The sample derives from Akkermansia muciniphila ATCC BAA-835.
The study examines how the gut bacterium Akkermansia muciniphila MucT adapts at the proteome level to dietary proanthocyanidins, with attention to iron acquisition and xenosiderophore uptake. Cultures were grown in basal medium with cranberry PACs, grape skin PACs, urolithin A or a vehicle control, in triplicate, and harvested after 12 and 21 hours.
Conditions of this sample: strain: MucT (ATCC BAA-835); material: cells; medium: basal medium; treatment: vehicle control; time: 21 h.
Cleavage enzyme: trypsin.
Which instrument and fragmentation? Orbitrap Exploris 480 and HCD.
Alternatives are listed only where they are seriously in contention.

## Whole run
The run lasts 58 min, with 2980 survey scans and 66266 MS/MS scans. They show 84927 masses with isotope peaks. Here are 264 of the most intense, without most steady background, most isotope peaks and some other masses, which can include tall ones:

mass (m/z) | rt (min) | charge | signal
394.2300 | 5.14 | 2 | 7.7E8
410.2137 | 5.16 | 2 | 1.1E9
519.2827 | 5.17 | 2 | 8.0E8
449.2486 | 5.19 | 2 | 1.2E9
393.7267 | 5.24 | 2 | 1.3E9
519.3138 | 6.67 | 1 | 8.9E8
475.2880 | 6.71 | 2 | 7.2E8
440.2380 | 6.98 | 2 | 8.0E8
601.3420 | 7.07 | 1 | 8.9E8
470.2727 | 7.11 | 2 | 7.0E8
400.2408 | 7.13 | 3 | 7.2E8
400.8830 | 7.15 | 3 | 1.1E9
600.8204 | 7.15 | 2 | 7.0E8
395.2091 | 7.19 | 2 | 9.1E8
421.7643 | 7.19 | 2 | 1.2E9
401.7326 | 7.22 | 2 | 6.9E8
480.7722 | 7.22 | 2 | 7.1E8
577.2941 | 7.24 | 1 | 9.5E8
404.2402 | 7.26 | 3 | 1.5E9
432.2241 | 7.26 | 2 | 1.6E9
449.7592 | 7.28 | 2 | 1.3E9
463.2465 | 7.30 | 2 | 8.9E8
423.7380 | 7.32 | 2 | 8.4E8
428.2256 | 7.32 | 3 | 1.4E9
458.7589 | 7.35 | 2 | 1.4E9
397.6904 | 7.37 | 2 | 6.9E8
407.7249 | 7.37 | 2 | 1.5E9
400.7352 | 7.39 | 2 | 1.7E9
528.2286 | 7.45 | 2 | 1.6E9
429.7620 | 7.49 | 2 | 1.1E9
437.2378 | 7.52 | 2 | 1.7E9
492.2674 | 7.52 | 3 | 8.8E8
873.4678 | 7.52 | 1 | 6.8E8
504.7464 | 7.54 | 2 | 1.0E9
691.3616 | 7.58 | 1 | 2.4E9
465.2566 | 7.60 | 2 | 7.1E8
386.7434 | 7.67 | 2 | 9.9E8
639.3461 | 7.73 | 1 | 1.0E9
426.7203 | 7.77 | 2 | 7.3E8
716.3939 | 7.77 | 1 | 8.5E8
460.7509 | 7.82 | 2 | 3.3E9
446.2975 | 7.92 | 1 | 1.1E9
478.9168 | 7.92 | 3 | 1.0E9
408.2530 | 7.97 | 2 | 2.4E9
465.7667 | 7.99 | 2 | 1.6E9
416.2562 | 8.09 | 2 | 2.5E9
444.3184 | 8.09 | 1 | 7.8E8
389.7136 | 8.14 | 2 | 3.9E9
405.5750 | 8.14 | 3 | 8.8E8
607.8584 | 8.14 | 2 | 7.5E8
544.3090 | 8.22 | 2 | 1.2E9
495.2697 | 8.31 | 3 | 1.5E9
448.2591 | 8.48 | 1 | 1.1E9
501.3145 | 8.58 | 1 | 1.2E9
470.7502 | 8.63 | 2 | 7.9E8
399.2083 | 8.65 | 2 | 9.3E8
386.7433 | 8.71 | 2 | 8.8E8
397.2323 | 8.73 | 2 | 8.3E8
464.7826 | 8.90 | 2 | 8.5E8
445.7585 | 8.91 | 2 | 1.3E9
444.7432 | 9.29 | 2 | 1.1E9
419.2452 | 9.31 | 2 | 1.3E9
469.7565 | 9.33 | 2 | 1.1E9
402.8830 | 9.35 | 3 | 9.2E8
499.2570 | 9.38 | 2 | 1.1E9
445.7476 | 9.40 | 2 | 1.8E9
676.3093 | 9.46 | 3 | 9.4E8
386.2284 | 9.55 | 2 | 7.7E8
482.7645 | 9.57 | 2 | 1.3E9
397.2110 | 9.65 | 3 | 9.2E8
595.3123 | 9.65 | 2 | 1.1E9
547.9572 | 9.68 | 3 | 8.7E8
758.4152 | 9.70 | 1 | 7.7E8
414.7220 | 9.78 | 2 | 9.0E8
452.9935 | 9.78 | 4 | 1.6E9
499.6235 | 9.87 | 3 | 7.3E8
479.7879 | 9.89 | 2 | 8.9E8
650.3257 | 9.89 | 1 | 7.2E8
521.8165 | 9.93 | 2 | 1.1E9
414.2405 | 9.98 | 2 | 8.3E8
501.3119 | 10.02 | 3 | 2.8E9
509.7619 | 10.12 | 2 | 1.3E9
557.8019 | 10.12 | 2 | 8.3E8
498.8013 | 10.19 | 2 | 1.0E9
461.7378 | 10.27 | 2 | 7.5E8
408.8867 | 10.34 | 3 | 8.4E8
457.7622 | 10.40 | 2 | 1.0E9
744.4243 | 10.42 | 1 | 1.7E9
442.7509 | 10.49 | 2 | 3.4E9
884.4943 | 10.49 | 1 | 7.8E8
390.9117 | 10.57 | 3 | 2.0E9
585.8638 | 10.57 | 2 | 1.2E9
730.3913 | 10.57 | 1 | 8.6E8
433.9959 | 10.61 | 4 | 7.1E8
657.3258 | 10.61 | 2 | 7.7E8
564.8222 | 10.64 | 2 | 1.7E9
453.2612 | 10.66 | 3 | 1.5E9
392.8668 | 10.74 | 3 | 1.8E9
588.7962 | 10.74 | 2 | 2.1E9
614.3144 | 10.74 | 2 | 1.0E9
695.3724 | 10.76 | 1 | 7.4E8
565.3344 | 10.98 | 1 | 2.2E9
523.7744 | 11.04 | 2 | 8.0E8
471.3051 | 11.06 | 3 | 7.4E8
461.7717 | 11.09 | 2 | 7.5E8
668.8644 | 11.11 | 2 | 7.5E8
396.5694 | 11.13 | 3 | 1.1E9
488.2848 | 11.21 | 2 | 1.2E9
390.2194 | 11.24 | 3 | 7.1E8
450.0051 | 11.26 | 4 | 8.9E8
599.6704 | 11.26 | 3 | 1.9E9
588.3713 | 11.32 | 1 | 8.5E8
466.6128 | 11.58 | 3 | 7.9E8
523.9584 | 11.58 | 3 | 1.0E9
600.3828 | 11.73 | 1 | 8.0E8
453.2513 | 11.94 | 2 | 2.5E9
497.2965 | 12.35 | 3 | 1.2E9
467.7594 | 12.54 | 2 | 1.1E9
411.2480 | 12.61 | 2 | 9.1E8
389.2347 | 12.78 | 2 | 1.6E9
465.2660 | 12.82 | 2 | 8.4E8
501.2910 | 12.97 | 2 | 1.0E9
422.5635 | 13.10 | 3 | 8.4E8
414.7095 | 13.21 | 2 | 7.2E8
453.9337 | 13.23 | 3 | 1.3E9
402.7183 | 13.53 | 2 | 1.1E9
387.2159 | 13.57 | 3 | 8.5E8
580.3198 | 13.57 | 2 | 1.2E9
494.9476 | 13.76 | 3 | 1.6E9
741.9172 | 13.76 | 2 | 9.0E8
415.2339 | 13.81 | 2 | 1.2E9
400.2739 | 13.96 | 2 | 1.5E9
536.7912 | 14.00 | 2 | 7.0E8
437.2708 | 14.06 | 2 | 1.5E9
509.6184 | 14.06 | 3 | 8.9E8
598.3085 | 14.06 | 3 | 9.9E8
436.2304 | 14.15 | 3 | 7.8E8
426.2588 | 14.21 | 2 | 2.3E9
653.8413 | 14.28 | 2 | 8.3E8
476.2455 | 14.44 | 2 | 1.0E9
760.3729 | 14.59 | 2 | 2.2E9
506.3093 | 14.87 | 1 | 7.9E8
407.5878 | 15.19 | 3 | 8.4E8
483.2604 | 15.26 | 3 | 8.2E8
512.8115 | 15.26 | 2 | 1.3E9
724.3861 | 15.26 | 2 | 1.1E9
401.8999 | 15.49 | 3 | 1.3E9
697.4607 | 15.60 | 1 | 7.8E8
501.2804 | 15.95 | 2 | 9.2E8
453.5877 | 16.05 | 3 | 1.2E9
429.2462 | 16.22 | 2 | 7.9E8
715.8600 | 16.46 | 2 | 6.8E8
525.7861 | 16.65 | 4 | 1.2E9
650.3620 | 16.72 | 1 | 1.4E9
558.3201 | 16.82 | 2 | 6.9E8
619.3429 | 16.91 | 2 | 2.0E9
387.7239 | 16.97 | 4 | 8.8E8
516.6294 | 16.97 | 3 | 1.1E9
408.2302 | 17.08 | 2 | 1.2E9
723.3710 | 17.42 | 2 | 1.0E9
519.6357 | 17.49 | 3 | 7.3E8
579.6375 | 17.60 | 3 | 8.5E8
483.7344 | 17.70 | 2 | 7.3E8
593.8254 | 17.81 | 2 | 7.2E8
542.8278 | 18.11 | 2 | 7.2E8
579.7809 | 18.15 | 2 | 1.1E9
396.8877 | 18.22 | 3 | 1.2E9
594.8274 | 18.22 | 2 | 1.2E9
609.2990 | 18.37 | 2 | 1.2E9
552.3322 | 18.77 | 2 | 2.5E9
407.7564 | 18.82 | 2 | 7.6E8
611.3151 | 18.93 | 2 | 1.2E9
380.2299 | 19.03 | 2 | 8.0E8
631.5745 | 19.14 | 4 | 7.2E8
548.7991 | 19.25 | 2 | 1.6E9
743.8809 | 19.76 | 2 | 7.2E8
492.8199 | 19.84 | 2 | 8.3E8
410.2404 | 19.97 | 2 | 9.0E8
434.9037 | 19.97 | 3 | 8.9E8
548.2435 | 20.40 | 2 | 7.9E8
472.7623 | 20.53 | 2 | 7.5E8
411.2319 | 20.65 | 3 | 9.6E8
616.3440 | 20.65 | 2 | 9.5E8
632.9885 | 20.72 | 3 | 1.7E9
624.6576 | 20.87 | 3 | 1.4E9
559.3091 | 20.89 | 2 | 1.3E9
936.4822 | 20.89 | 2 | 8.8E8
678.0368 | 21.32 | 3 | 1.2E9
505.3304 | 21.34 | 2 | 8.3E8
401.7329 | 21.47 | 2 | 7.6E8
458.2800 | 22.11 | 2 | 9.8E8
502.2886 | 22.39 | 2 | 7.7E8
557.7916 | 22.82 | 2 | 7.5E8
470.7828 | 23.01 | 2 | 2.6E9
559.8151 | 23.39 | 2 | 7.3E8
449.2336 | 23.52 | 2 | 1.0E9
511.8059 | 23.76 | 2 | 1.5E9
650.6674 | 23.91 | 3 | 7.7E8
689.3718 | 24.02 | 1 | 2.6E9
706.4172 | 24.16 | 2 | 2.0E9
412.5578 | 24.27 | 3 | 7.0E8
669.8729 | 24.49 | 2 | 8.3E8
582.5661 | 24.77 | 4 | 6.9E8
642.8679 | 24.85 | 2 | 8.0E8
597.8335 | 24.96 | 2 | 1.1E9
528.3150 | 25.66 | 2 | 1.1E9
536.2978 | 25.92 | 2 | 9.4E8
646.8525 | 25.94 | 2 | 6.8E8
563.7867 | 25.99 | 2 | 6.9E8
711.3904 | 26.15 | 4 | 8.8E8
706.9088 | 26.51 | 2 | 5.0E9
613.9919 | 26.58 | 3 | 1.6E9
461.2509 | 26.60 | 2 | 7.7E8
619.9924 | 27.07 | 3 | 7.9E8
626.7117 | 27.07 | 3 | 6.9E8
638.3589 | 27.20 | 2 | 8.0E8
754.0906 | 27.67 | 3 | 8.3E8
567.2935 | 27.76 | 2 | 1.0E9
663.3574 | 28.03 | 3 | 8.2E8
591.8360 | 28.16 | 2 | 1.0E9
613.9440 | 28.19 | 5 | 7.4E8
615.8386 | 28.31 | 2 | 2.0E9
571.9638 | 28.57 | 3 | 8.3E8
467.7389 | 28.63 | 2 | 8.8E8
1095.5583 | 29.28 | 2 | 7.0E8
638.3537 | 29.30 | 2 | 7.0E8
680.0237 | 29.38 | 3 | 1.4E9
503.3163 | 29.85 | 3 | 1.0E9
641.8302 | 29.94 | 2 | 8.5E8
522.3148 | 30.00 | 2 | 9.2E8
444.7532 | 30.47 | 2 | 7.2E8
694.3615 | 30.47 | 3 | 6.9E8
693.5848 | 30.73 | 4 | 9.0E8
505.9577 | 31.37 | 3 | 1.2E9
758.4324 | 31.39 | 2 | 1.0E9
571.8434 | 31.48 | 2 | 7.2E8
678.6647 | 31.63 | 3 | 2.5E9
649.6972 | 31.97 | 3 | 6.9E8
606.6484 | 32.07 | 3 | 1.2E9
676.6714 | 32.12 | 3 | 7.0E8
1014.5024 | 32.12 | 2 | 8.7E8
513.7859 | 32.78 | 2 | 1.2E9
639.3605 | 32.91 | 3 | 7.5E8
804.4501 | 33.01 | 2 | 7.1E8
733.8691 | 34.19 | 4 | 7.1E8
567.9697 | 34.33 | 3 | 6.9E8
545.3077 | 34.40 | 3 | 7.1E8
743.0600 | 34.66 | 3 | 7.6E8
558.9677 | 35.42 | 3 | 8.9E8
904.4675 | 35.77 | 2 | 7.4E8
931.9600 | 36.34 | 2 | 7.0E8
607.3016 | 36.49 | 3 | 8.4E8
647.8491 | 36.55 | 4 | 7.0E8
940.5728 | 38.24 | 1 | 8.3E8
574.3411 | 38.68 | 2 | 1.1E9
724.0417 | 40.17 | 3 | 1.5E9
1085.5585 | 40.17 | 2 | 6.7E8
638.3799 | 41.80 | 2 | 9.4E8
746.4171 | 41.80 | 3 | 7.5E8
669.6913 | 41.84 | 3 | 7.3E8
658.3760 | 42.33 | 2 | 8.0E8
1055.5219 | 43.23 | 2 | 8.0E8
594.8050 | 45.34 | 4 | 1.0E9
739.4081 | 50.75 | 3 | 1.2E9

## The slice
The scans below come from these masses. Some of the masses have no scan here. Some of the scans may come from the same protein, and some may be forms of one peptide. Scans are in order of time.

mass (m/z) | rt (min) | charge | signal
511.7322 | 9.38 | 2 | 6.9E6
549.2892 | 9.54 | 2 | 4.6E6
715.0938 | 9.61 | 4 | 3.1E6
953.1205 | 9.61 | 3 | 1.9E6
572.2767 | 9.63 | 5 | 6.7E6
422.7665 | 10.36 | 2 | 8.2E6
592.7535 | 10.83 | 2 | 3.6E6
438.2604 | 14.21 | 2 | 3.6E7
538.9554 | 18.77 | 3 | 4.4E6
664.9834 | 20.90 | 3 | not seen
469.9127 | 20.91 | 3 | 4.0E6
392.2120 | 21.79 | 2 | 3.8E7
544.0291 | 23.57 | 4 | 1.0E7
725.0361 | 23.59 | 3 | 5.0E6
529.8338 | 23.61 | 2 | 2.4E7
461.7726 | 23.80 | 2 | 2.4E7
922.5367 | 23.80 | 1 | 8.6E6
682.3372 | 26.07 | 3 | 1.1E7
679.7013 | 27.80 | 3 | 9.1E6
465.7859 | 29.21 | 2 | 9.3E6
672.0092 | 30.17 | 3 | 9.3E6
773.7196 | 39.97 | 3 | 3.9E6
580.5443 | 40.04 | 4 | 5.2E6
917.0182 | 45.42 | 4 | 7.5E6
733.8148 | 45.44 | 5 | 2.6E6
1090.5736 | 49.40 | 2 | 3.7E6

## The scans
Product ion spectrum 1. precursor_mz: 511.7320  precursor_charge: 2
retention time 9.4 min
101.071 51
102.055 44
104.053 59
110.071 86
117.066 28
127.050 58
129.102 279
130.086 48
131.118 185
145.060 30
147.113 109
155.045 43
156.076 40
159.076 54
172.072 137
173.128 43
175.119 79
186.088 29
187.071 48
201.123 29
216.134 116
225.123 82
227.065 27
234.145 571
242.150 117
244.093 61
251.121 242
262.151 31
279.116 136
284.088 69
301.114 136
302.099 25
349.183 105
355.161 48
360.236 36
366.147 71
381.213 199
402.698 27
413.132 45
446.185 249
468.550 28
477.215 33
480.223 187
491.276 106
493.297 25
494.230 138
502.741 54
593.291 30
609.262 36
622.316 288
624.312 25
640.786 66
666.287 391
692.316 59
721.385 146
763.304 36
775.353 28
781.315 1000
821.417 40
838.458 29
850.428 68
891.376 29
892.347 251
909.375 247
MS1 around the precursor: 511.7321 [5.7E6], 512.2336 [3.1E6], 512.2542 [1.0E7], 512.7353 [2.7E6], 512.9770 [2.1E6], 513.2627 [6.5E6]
Peptide call: IQDGEMSSR (very high)
Fragment assignments: 101.071 imm. Q | 102.055 imm. E | 104.053 imm. M | 159.076 int GE-CO | 175.119 y1 | 187.071 int GE | 225.123 b2-NH3 | 242.150 b2 | 244.093 int QD | 262.151 y2 | 284.088 int DGE-H2O | 301.114 int QDG | 302.099 int DGE | 349.183 y3 | 446.185 y8-H2O++ | 480.223 y4 | 609.262 y5 | 666.287 y6 | 763.304 y7-H2O | 781.315 y7 | 892.347 y8-NH3 | 909.375 y8

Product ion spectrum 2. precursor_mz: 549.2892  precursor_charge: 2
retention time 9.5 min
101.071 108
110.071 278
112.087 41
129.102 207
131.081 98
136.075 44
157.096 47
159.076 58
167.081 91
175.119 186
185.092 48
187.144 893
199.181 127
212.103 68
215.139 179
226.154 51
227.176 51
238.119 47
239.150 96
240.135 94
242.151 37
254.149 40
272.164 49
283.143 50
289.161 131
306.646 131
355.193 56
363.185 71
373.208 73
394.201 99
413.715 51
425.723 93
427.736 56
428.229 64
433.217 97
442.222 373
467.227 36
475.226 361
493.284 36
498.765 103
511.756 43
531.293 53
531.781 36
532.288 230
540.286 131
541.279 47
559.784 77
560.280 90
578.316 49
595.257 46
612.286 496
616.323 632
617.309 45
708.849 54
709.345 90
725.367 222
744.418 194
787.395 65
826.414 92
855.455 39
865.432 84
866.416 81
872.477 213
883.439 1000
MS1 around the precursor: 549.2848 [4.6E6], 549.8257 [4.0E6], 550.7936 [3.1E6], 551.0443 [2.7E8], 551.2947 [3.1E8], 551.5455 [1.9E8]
Peptide call: TIGTLHGENR (very high)
Fragment assignments: 110.071 imm. H | 112.087 imm. R-NH3 | 131.081 int GT-CO | 159.076 int GT | 175.119 y1 | 187.144 a2 | 215.139 b2 | 254.149 b3-H2O | 289.161 y2 | 306.646 y5++ | 363.185 y6++ | 373.208 b4 | 413.715 y7++ | 433.217 y8-H2O++ | 442.222 y8++ | 475.226 y4 | 498.765 y9++ | 540.286 precursor-H2O++ | 595.257 y5-NH3 | 612.286 y5 | 725.367 y6 | 826.414 y7 | 865.432 y8-H2O | 866.416 y8-NH3 | 883.439 y8

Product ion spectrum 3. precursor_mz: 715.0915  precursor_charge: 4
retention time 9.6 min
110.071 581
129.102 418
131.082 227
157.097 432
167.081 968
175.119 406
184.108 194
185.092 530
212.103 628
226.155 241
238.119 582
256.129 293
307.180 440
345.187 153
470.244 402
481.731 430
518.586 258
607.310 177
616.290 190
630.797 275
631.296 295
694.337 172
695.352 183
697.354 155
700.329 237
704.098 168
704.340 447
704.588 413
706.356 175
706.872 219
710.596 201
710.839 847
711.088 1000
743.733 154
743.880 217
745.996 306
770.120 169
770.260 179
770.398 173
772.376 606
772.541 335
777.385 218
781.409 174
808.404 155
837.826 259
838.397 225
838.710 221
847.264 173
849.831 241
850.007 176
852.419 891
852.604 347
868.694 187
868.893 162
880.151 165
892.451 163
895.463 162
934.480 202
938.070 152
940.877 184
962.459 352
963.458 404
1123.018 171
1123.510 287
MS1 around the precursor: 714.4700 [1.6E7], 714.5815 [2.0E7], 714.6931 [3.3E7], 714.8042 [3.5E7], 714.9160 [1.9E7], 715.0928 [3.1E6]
Peptide call: TSRPSPKEEYEGNPEREEENRPAR (low)
Fragment assignments: 175.119 y1 | 307.180 y5++ | 345.187 b3 | 518.586 y13+++ | 710.596 precursor-H2O++++ | 710.839 precursor-NH3++++ | 711.088 precursor-NH3++++ 13C | 777.385 y13++ | 838.397 y21+++ | 1123.018 b19++ | 1123.510 b19++ 13C

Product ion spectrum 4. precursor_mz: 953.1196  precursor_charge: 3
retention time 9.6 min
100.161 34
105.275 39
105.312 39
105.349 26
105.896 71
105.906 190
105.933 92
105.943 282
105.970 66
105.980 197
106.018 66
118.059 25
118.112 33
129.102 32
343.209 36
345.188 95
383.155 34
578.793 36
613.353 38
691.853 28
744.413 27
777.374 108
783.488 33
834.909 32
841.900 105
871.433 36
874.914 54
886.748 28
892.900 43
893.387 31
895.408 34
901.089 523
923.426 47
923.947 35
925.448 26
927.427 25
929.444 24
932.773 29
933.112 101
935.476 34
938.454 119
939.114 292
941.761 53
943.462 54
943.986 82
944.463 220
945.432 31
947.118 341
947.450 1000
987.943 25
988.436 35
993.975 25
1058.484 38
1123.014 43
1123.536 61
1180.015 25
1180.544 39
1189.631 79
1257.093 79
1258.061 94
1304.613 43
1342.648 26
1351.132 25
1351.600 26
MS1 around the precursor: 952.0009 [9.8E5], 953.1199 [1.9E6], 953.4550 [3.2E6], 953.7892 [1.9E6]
Peptide call: TSRPSPKEEYEGNPEREEENRPAR (very high)
Fragment assignments: 343.209 y3 | 345.188 b3 | 578.793 y9++ | 613.353 y5 | 691.853 y11++ | 777.374 y13++ | 841.900 y14++ | 871.433 y7 | 923.426 y15++ | 929.444 b16++ | 947.118 precursor-H2O+++ | 947.450 precursor-NH3+++ | 987.943 y16++ | 993.975 b17++ | 1058.484 b18++ | 1123.014 b19++ | 1180.015 b20++ | 1257.093 y21++ | 1258.061 b21++ | 1304.613 b11

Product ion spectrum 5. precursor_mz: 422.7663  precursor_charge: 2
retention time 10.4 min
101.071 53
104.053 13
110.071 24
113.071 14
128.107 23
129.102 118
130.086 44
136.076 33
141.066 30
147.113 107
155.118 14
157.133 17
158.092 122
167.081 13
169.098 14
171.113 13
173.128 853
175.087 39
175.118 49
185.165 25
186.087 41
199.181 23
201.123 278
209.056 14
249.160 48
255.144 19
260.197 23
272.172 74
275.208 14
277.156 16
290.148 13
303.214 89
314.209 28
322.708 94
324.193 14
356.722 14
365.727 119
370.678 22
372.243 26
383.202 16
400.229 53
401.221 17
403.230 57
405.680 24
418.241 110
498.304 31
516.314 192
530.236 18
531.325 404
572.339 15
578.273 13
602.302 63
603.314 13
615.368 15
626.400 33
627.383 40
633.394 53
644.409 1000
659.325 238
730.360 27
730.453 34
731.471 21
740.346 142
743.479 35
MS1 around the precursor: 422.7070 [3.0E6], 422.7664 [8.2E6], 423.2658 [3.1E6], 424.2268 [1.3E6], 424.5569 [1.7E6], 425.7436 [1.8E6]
Peptide call: TVILDRK (high)
Fragment assignments: 129.102 y1-H2O | 130.086 y1-NH3 | 147.113 y1 | 173.128 a2 | 201.123 b2 | 303.214 y2 | 314.209 b3 | 322.708 y5++ | 372.243 y6++ | 400.229 y3-H2O | 418.241 y3 | 498.304 int ILDR | 531.325 y4 | 626.400 y5-H2O | 627.383 y5-NH3 | 644.409 y5 | 743.479 y6

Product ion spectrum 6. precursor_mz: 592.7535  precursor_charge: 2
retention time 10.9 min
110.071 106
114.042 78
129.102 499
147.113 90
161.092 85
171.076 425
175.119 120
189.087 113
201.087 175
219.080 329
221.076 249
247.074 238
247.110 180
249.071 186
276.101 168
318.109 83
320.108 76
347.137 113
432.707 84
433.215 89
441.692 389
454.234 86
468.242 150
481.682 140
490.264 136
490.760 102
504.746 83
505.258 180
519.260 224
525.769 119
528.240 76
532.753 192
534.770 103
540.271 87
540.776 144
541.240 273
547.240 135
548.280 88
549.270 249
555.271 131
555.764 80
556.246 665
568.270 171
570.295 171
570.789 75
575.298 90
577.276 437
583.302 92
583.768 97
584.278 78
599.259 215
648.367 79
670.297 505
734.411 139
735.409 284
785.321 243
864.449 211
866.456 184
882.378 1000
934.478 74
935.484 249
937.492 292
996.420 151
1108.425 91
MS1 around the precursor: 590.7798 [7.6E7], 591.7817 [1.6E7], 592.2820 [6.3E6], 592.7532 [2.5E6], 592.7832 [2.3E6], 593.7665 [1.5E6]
Peptide call: STNPDAGTCYR (very high)
Fragment assignments: 161.092 a2 | 171.076 b2-H2O | 175.119 y1 | 189.087 b2 | 441.692 y8++ | 599.259 y5 | 670.297 y6 | 785.321 y7 | 882.378 y8 | 996.420 y9

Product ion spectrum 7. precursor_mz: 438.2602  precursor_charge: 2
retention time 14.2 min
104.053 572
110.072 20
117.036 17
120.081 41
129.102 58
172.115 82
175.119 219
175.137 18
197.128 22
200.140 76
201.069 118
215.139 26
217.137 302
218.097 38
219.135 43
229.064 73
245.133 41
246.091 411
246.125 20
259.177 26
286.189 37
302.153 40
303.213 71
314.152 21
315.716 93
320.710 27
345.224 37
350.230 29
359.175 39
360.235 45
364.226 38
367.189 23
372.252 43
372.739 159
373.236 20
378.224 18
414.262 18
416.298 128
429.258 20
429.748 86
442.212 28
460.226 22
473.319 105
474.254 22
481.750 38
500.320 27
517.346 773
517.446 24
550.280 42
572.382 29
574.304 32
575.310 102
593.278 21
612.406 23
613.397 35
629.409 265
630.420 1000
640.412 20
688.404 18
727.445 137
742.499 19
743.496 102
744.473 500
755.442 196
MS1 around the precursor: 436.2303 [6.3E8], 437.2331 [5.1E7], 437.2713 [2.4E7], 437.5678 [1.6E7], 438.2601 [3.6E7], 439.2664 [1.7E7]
Peptide call: MNITIKR (very high)
Fragment assignments: 104.053 imm. M | 175.119 y1 | 197.128 int IT-H2O | 215.139 int IT | 218.097 a2 | 229.064 b2-NH3 | 246.091 b2 | 259.177 y4++ | 286.189 y2-NH3 | 303.213 y2 | 315.716 y5++ | 359.175 b3 | 364.226 y6-NH3++ | 372.739 y6++ | 416.298 y3 | 429.258 precursor-H2O++ | 429.748 precursor-NH3++ | 442.212 b4-H2O | 460.226 b4 | 500.320 y4-NH3 | 517.346 y4 | 613.397 y5-NH3 | 727.445 y6-NH3 | 744.473 y6
Likely also present: MIGVIGKR, charge 2, m/z 437.27; its peaks: 245.133 b2 | 302.153 b3 | 360.235 y3 | 473.319 y4 | 629.409 y6 | 742.499 y7

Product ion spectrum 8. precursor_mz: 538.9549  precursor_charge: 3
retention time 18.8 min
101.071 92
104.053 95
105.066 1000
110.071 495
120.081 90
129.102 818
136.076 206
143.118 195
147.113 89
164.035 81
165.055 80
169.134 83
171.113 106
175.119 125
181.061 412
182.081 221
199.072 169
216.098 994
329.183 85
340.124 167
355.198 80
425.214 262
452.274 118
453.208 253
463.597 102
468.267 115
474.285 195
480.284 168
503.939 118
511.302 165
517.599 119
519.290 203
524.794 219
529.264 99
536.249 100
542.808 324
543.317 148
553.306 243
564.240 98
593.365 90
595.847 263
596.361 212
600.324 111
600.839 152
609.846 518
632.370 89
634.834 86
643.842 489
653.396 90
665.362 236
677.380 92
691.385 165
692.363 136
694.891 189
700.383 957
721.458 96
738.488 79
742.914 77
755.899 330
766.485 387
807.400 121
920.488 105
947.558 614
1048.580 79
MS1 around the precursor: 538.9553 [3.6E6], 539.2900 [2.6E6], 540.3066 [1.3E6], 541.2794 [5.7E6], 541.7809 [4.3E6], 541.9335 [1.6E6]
Peptide call: SQLSDHPEKLKGIY (very high)
Fragment assignments: 101.071 imm. Q | 110.071 imm. H | 136.076 imm. Y | 182.081 y1 | 199.072 b2-NH3 | 216.098 b2 | 329.183 b3 | 340.124 int SDH | 355.198 int PEK | 453.208 int LSDH | 474.285 y8++ | 480.284 y4 | 542.808 y9++ | 593.365 y5 | 600.324 y10++ | 634.834 y11-H2O++ | 643.842 y11++ | 653.396 int PEKLKG | 691.385 y12-H2O++ | 700.383 y12++ | 721.458 y6 | 755.899 y13-NH3++ | 947.558 y8

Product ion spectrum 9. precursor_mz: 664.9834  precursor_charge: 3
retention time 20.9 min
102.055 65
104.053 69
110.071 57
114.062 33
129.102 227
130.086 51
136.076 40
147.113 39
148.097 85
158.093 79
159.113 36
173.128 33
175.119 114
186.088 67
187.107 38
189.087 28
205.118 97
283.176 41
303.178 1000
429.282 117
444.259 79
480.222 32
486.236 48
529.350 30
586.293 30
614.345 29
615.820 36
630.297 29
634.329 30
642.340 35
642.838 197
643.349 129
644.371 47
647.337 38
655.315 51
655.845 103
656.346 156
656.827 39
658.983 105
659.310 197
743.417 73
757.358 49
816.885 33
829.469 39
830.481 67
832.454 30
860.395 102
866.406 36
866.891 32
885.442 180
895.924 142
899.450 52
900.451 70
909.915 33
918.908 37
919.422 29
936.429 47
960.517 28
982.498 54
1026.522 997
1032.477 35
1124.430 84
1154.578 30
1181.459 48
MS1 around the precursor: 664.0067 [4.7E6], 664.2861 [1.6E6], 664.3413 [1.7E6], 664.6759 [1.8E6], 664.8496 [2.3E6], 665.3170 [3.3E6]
Peptide call: NAASWRERIQDGEMSSR (high)
Fragment assignments: 102.055 imm. E | 104.053 imm. M | 158.093 a2 | 175.119 y1 | 186.088 b2 | 480.222 y4 | 486.236 b8++ | 655.315 b11-H2O++ | 658.983 precursor-H2O+++ | 659.310 precursor-NH3+++ | 757.358 b13++ | 816.885 y13-NH3++ | 860.395 y14-NH3++ | 866.406 b15++ | 895.924 y15-NH3++ | 909.915 b16++

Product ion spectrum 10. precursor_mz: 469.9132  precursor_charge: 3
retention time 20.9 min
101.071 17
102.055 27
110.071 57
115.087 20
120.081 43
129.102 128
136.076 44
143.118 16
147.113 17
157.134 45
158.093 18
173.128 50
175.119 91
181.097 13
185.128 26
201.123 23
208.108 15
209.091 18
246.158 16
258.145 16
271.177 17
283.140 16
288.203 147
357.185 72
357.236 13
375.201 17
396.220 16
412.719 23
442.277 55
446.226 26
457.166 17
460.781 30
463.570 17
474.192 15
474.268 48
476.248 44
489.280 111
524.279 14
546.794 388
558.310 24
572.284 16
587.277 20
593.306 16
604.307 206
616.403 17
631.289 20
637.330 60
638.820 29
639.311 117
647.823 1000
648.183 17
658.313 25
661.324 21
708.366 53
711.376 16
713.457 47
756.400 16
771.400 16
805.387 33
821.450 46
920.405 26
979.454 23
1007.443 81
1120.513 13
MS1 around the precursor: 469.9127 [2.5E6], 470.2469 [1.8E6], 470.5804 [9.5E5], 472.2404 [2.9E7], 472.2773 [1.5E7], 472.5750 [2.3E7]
Peptide call: ISDDRIAYGEIR (very high)
Fragment assignments: 102.055 imm. E | 136.076 imm. Y | 157.134 int IA-CO | 158.093 y1-NH3 | 173.128 a2 | 175.119 y1 | 185.128 int IA | 201.123 b2 | 271.177 y2-NH3 | 288.203 y2 | 474.192 int SDDR | 474.268 y4 | 489.280 y8++ | 546.794 y9++ | 587.277 b5 | 604.307 y10++ | 637.330 y5 | 638.820 y11-H2O++ | 639.311 y11-NH3++ | 647.823 y11++ | 708.366 y6 | 771.400 b7 | 821.450 y7

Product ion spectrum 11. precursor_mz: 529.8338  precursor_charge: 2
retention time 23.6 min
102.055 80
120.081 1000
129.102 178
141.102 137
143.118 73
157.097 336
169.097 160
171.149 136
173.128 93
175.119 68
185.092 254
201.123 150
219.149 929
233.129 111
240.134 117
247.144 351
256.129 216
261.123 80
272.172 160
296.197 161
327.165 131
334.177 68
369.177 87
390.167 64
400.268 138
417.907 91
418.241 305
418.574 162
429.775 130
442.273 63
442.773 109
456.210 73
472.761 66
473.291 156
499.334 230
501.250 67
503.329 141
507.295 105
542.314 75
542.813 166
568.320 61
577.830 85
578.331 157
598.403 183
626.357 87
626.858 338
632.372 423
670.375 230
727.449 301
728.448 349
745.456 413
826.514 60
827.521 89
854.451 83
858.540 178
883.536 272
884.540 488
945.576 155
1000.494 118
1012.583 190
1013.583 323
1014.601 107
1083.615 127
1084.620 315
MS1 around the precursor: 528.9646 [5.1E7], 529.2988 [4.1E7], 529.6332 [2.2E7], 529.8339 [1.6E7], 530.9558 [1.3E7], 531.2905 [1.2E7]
Peptide call: LSLLETVRK (very high)
Fragment assignments: 102.055 imm. E | 129.102 y1-H2O | 173.128 a2 | 201.123 b2 | 296.197 b3-H2O | 429.775 y7++ | 473.291 y8++ | 503.329 y4 | 632.372 y5 | 727.449 y6-H2O | 745.456 y6 | 858.540 y7 | 945.576 y8
Likely also present: FVSPAAEGVEVVKPR, charge 3, m/z 528.96; its peaks: 175.119 y1 | 247.144 b2 | 272.172 y2 | 334.177 b3 | 400.268 y3 | 499.334 y4 | 598.403 y5 | 826.514 y7 | 883.536 y8 | 1012.583 y9 | 1083.615 y10

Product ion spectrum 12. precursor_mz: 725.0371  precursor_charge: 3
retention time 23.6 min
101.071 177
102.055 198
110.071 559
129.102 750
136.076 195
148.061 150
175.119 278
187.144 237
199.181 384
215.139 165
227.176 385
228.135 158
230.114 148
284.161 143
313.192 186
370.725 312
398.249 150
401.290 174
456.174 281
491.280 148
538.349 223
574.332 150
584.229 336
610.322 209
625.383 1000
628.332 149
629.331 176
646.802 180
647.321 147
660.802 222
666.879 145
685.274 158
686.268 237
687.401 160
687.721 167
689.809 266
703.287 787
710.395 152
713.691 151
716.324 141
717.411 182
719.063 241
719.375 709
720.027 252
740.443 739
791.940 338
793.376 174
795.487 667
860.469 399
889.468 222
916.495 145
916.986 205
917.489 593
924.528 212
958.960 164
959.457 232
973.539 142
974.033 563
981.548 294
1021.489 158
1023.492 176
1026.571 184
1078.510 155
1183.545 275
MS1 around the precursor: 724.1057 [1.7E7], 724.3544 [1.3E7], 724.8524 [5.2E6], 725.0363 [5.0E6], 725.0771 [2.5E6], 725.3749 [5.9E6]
Peptide call: KKYDEELDGNGEAVSHLLR (very high)
Fragment assignments: 102.055 imm. E | 110.071 imm. H | 129.102 b2++ | 136.076 imm. Y | 175.119 y1 | 313.192 y5++ | 398.249 y7++ | 401.290 y3 | 491.280 y9++ | 538.349 y4 | 625.383 y5 | 689.809 b12++ | 716.324 b13-H2O++ | 793.376 b6 | 795.487 y7 | 924.528 y8 | 958.960 y17++ | 959.457 y17++ 13C | 981.548 y9 | 1021.489 b8 | 1078.510 b9

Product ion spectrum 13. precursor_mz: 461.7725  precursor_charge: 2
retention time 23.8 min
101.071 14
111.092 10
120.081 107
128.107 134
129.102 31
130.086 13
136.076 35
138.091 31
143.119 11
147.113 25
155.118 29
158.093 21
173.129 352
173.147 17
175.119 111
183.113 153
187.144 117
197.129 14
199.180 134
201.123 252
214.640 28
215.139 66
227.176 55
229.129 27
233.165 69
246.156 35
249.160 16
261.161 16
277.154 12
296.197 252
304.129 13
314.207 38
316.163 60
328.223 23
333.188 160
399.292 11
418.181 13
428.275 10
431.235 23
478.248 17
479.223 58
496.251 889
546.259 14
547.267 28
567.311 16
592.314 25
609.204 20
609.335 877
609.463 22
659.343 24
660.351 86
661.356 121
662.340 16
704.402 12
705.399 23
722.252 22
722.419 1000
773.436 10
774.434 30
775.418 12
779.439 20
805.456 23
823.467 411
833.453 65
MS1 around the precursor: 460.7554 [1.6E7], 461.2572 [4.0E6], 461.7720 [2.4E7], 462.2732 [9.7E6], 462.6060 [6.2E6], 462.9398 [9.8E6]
Peptide call: VTLLYSAR (very high)
Fragment assignments: 136.076 imm. Y | 158.093 y1-NH3 | 173.129 a2 | 175.119 y1 | 183.113 b2-H2O | 187.144 int TL-CO | 197.129 int TL-H2O | 199.180 int LL-CO | 201.123 b2 | 215.139 int TL | 227.176 int LL | 229.129 y2-NH3 | 246.156 y2 | 249.160 int LY-CO | 277.154 int LY | 296.197 b3-H2O | 314.207 b3 | 316.163 y3-NH3 | 328.223 int TLL | 333.188 y3 | 479.223 y4-NH3 | 496.251 y4 | 592.314 y5-NH3 | 609.335 y5 | 704.402 y6-H2O | 705.399 y6-NH3 | 722.419 y6 | 805.456 y7-H2O | 823.467 y7

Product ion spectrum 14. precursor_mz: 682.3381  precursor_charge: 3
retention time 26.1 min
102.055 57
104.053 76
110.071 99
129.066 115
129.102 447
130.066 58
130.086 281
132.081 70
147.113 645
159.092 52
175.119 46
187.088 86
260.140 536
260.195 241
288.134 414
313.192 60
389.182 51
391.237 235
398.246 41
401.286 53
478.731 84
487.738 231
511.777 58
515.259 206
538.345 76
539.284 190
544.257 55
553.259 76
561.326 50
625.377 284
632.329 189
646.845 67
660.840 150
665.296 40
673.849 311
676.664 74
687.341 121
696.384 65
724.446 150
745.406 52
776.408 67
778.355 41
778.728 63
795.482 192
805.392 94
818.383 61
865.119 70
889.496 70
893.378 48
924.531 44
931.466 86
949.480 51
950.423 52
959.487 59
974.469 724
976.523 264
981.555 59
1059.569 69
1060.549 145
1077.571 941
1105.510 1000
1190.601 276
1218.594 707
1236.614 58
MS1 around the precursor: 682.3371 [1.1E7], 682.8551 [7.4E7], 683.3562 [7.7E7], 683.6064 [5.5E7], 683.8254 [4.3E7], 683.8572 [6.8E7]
Against scan 12, this peptide measures about 128.10 Da lighter. Shared peaks include scan 12's y3, y4, y5, y5++, y7, y7++, y8 and y9.
Peptide call: KYDEELDGNGEAVSHLLR (very high)
Fragment assignments: 102.055 imm. E | 110.071 imm. H | 175.119 y1 | 313.192 y5++ | 389.182 b3-H2O | 398.246 y7++ | 401.286 y3 | 538.345 y4 | 625.377 y5 | 676.664 precursor-NH3+++ | 724.446 y6 | 778.355 b6 | 795.482 y7 | 924.531 y8 | 981.555 y9 | 1077.571 y10-H2O
Likely also present: TWTSLRNDMIK, charge 2, m/z 682.86; its peaks: 147.113 y1 | 260.195 y2 | 288.134 b2 | 391.237 y3 | 776.408 y6 | 889.496 y7 | 974.469 b8 | 976.523 y8 | 1105.510 b9 | 1218.594 b10

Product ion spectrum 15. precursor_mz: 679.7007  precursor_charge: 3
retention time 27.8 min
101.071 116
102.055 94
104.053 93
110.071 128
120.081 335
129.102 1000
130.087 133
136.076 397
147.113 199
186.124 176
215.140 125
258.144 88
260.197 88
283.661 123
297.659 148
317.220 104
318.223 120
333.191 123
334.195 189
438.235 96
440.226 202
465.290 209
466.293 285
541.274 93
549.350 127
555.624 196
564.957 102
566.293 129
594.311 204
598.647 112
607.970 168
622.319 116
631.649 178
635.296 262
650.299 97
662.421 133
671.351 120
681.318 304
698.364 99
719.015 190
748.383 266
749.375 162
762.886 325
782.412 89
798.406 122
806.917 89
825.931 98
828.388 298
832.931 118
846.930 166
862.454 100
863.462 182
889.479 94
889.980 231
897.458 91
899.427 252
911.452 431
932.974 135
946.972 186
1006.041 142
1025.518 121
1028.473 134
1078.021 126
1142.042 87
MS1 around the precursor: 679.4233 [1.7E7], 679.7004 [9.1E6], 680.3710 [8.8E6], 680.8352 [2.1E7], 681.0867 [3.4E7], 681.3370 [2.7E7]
Peptide call: MKKFNLHLYLVTDEASK (high)
Fragment assignments: 102.055 imm. E | 104.053 imm. M | 110.071 imm. H | 120.081 imm. F | 129.102 y1-H2O | 130.087 y1-NH3 | 136.076 imm. Y | 147.113 y1 | 650.299 y6 | 749.375 y7 | 862.454 y8 | 889.479 y15++ | 1025.518 y9

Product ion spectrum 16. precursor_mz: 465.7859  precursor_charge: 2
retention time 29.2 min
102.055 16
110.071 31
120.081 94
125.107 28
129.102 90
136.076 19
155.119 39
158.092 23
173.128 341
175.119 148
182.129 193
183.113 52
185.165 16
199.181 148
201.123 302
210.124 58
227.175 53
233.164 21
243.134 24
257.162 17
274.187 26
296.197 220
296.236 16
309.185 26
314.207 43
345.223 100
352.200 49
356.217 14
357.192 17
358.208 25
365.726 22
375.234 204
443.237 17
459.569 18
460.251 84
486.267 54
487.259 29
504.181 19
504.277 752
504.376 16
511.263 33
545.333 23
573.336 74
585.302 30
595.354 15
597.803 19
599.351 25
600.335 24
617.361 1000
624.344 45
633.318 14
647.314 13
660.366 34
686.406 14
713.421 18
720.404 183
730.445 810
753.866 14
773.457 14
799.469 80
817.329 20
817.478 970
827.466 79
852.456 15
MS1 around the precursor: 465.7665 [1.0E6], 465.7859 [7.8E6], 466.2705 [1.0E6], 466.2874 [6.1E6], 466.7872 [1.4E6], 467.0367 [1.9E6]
Relative to scan 11, the neutral mass is about 128.10 Da lighter. The peaks in common include that scan's b2. Shifted by that mass, divided by the ion's charge: scan 11's y4 to 375.234 (y3 here), y5 to 504.277 (y4 here), y6 to 617.361 (y5 here), y7 to 730.445 (y6 here), y7++ to 365.726 (y6++ here).
Peptide call: LSLLETVR (very high)
Fragment assignments: 102.055 imm. E | 158.092 y1-NH3 | 173.128 a2 | 175.119 y1 | 183.113 b2-H2O | 199.181 int LL-CO | 201.123 b2 | 227.175 int LL | 243.134 int LE | 257.162 y2-NH3 | 274.187 y2 | 296.197 b3-H2O | 309.185 y5++ | 314.207 b3 | 356.217 int LLE | 358.208 y3-NH3 | 365.726 y6++ | 375.234 y3 | 486.267 y4-H2O | 504.277 y4 | 599.351 y5-H2O | 600.335 y5-NH3 | 617.361 y5 | 713.421 y6-NH3 | 730.445 y6 | 799.469 y7-H2O | 817.478 y7

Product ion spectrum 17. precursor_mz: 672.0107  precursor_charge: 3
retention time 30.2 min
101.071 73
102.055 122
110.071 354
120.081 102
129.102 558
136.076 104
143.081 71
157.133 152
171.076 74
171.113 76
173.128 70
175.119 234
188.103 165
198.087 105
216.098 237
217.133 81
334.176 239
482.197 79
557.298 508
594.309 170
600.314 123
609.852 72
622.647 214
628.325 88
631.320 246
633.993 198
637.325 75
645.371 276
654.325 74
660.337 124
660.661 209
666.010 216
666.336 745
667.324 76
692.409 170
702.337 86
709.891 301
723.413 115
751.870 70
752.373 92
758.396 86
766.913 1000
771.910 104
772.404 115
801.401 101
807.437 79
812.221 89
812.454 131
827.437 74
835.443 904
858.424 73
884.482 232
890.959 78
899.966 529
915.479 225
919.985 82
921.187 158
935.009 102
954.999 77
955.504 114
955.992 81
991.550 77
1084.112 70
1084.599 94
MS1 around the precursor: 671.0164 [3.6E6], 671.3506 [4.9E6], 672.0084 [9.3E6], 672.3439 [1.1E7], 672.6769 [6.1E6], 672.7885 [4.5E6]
Peptide call: NTEHNEAAALRDYLLQR (very high)
Fragment assignments: 101.071 imm. Q | 102.055 imm. E | 110.071 imm. H | 136.076 imm. Y | 143.081 int AA | 175.119 y1 | 188.103 a2 | 198.087 b2-H2O | 216.098 b2 | 482.197 b4 | 557.298 y14+++ | 600.314 y15+++ | 609.852 y10++ | 633.993 y16+++ | 645.371 y11++ | 666.010 precursor-H2O+++ | 666.336 precursor-NH3+++ | 692.409 y5 | 709.891 y12++ | 758.396 y13-NH3++ | 766.913 y13++ | 807.437 y6 | 835.443 y14++ | 890.959 y15-H2O++ | 899.966 y15++

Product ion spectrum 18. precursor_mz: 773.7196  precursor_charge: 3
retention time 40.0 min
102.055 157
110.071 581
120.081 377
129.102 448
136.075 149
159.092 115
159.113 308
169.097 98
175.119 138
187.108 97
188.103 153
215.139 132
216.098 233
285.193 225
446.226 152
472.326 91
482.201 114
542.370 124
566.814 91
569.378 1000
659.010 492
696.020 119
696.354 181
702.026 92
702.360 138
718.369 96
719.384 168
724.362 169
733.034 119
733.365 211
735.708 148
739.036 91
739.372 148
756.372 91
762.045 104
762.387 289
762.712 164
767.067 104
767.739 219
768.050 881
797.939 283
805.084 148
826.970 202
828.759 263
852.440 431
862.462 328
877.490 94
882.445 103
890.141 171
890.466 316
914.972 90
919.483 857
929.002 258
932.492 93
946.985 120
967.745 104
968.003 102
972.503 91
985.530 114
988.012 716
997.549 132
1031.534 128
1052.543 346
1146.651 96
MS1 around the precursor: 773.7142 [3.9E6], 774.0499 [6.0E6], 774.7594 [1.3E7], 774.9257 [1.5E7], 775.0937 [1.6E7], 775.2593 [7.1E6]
Compared with scan 17, this peptide measures about 305.13 Da heavier. Recurring here: scan 17's b2 and b4. Shifted by that mass, divided by the ion's charge: scan 17's y5 to 997.549 (y8 here), y11++ to 797.939 (y14++ here), y12++ to 862.462 (y15++ here), y13++ to 919.483 (y16++ here), y14++ to 988.012 (y17++ here).
Peptide call: NTEHNEAAALRDYLLQRFAS (high)
Fragment assignments: 102.055 imm. E | 110.071 imm. H | 120.081 imm. F | 136.075 imm. Y | 188.103 a2 | 216.098 b2 | 482.201 b4 | 659.010 y17+++ | 702.026 y18+++ | 702.360 y18+++ 13C | 735.708 y19+++ | 768.050 precursor-NH3+++ | 797.939 y14++ | 862.462 y15++ | 919.483 y16++ | 988.012 y17++ | 997.549 y8 | 1052.543 y18++

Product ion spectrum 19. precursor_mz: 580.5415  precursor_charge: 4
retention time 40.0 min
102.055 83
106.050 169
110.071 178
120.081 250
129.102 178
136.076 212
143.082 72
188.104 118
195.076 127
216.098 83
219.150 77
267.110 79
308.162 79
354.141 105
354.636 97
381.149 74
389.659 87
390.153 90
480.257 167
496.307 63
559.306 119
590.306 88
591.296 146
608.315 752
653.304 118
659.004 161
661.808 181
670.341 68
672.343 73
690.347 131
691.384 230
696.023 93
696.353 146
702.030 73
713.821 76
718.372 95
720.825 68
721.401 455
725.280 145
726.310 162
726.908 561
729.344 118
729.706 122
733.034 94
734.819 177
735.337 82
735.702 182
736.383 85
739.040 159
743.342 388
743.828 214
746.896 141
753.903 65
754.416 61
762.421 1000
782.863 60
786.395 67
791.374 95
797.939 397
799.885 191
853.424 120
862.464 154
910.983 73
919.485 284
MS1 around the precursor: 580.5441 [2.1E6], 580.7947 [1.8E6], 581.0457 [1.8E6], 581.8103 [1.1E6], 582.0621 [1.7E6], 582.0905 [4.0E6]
The same neutral mass as scan 18, at another charge and at about the same time. Recurring here: scan 18's b2, y14++, y15++, y16++, y17+++, y18+++ and y19+++.
Peptide call: NTEHNEAAALRDYLLQRFAS (very high)
Fragment assignments: 102.055 imm. E | 106.050 y1 | 110.071 imm. H | 120.081 imm. F | 136.076 imm. Y | 143.082 int AA | 188.104 a2 | 216.098 b2 | 267.110 int EH | 354.141 b6-H2O++ | 354.636 b6-NH3++ | 381.149 int EHN | 389.659 b7-H2O++ | 390.153 b7-NH3++ | 480.257 y4 | 590.306 y5-H2O | 591.296 y5-NH3 | 608.315 y5 | 659.004 y17+++ | 661.808 b12++ | 691.384 y11++ | 702.030 y18+++ | 721.401 y6 | 725.280 b6 | 726.908 y12++ | 735.702 y19+++ | 743.342 b13++ | 753.903 y13-NH3++ | 762.421 y13++ | 791.374 b14-NH3++ | 797.939 y14++ | 799.885 b14++ | 862.464 y15++ | 919.485 y16++

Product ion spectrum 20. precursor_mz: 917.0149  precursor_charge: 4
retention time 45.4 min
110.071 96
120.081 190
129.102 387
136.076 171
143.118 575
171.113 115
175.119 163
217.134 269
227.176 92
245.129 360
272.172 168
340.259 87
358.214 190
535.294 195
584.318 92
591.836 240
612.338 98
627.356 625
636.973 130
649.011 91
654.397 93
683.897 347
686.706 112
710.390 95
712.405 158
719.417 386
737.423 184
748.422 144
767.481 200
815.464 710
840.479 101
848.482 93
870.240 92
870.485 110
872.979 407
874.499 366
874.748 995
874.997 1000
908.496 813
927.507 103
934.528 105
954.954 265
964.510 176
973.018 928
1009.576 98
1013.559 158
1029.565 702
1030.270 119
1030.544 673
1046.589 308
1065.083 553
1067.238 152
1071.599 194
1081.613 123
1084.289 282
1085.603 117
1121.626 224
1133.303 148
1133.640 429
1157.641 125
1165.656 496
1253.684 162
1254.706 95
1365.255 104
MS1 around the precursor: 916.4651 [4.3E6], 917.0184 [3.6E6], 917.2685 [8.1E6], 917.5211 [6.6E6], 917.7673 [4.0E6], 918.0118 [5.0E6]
Peptide call: GIPFIVNNRIDLALALEADGVHIGQRDLPVPSVR (very high)
Fragment assignments: 110.071 imm. H | 120.081 imm. F | 143.118 a2 | 171.113 b2 | 175.119 y1 | 217.134 int PF-CO | 245.129 int PF | 358.214 int IPF | 649.011 y18+++ | 654.397 y6 | 686.706 y19+++ | 710.390 y20+++ | 712.405 b13++ | 737.423 y13++ | 767.481 y7 | 815.464 y15++ | 872.979 y16++ | 908.496 y17++ | 964.510 y18-NH3++ | 973.018 y18++ | 1009.576 b19-H2O++ | 1013.559 y28+++ | 1029.565 y19++ | 1046.589 y29+++ | 1065.083 y20++ | 1084.289 y30+++ | 1121.626 y21++ | 1133.303 y31+++ | 1133.640 y31+++ 13C | 1165.656 y32+++

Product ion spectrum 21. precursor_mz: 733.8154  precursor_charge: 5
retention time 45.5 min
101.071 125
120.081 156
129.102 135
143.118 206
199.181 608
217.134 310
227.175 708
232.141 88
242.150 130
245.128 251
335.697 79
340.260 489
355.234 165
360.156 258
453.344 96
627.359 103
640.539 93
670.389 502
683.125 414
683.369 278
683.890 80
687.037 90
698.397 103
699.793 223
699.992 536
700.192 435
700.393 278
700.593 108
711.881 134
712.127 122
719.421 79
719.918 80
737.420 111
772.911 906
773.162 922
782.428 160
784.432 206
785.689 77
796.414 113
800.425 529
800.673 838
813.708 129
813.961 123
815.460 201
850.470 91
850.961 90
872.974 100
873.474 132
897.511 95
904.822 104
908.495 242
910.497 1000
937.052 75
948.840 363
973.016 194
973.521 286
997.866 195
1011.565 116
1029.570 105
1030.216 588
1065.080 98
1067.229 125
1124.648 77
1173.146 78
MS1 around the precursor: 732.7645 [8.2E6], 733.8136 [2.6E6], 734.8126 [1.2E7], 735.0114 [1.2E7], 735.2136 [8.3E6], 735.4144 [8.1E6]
The same neutral mass as scan 20, in a different charge state and at about the same time. Shared peaks include that scan's y13++, y15++, y16++, y17++, y18++, y19++ and y20++.
Peptide call: GIPFIVNNRIDLALALEADGVHIGQRDLPVPSVR (high)
Fragment assignments: 101.071 imm. Q | 120.081 imm. F | 143.118 a2 | 699.793 y32^5 | 699.992 y32^5 13C | 700.192 y32^5 13C2 | 700.393 y32^5 13C3 | 737.420 y13++ | 815.460 y15++ | 872.974 y16++ | 873.474 y16++ 13C | 908.495 y17++ | 973.016 y18++ | 973.521 y18++ 13C | 1011.565 b9 | 1029.570 y19++ | 1065.080 y20++ | 1124.648 b10
Likely also present: LILIQPFDPSTVHDIGRAINESKLNLNPLVEGR, charge 5, m/z 734.61; its peaks: 227.175 b2 | 232.141 y2 | 340.260 b3 | 453.344 b4 | 670.389 y6 | 784.432 y7 | 897.511 y8

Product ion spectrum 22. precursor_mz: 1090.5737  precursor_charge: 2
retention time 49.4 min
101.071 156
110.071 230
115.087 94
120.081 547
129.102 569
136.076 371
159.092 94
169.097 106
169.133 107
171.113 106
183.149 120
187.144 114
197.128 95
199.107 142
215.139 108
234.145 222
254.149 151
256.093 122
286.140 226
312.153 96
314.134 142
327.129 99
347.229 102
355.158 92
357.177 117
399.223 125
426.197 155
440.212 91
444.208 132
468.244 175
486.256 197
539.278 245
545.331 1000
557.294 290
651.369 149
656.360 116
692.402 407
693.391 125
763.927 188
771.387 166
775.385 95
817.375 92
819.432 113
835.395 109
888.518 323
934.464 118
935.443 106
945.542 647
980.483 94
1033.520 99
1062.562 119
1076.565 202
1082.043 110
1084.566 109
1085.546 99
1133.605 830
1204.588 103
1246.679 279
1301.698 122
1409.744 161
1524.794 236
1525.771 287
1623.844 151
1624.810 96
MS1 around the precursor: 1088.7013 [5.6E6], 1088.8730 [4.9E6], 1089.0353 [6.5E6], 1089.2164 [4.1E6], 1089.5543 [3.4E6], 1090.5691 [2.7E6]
Peptide call: AVDASLVDYLGMGPVFPTISK (very high)
Fragment assignments: 120.081 imm. F | 129.102 y1-H2O | 136.076 imm. Y | 169.133 int PV-CO | 171.113 b2 | 187.144 int TI-CO | 197.128 int PV | 199.107 int PT | 215.139 int TI | 234.145 y2 | 254.149 int GPV | 286.140 b3 | 347.229 y3 | 357.177 b4 | 399.223 int PTIS | 426.197 b5-H2O | 444.208 b5 | 539.278 b6-H2O | 545.331 y5 | 557.294 b6 | 656.360 b7 | 692.402 y6 | 771.387 b8 | 888.518 y8 | 945.542 y9 | 1082.043 precursor-NH3++ | 1133.605 y11 | 1246.679 y12 | 1409.744 y13 | 1524.794 y14 | 1623.844 y15

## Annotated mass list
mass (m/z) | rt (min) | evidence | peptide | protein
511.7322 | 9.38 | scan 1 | IQDGEMSSR | peptidoglycan glycosyltransferase (B2ULX7)
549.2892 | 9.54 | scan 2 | TIGTLHGENR | peptidoglycan glycosyltransferase (B2ULX7)
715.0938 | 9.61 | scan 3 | TSRPSPKEEYEGNPEREEENRPAR (uncertain) | peptidoglycan glycosyltransferase (B2ULX7), if the peptide is right
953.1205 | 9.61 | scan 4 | TSRPSPKEEYEGNPEREEENRPAR | peptidoglycan glycosyltransferase (B2ULX7)
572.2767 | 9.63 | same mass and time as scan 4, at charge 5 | TSRPSPKEEYEGNPEREEENRPAR | peptidoglycan glycosyltransferase (B2ULX7)
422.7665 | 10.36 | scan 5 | TVILDRK | peptidoglycan glycosyltransferase (B2ULX7)
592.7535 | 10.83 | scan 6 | STNPDAGTCYR | thiE
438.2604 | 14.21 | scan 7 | MNITIKR | DUF488 domain-containing protein (B2ULP0)
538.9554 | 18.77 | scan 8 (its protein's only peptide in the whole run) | SQLSDHPEKLKGIY | Acyl-CoA synthetase (AMP-forming)/AMP-acid ligase II-like protein (B2UPU0) (rests on one peptide)
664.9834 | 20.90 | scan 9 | NAASWRERIQDGEMSSR | peptidoglycan glycosyltransferase (B2ULX7)
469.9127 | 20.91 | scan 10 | ISDDRIAYGEIR | peptidoglycan glycosyltransferase (B2ULX7)
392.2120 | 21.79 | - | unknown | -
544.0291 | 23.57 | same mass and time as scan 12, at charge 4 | KKYDEELDGNGEAVSHLLR | DUF488 domain-containing protein (B2ULP0)
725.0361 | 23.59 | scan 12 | KKYDEELDGNGEAVSHLLR | DUF488 domain-containing protein (B2ULP0)
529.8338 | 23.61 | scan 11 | LSLLETVRK | thiE
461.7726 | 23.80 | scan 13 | VTLLYSAR | DUF488 domain-containing protein (B2ULP0)
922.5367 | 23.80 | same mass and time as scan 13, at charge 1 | VTLLYSAR | DUF488 domain-containing protein (B2ULP0)
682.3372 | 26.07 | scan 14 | KYDEELDGNGEAVSHLLR | DUF488 domain-containing protein (B2ULP0)
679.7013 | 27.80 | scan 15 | MKKFNLHLYLVTDEASK | thiE
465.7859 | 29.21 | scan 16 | LSLLETVR | thiE
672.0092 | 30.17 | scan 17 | NTEHNEAAALRDYLLQR | DUF488 domain-containing protein (B2ULP0)
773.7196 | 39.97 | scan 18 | NTEHNEAAALRDYLLQRFAS | DUF488 domain-containing protein (B2ULP0)
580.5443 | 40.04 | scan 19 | NTEHNEAAALRDYLLQRFAS | DUF488 domain-containing protein (B2ULP0)
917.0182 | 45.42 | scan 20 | GIPFIVNNRIDLALALEADGVHIGQRDLPVPSVR | thiE
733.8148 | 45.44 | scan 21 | GIPFIVNNRIDLALALEADGVHIGQRDLPVPSVR | thiE
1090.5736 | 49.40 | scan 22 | AVDASLVDYLGMGPVFPTISK | thiE

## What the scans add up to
- Scans 1, 2, 4, 5, 9 and 10: 6 peptides of peptidoglycan glycosyltransferase (Amuc_0177, B2ULX7). These scans cover residues 11-27, 80-103, 185-191, 194-203 and 566-577 of its 886 residues. Scan 3 may belong here too.
- Scans 6, 11, 15, 16, 20, 21 and 22: 6 peptides of Thiamine-phosphate synthase (thiE, B2UP54). These scans cover residues 1-17, 20-28, 41-51, 64-97 and 118-138 of its 204 residues.
- Scans 7, 12, 13, 14, 17, 18 and 19: 6 peptides of DUF488 domain-containing protein (Amuc_0089, B2ULP0). These scans cover residues 1-7, 66-84 and 91-118 of its 118 residues.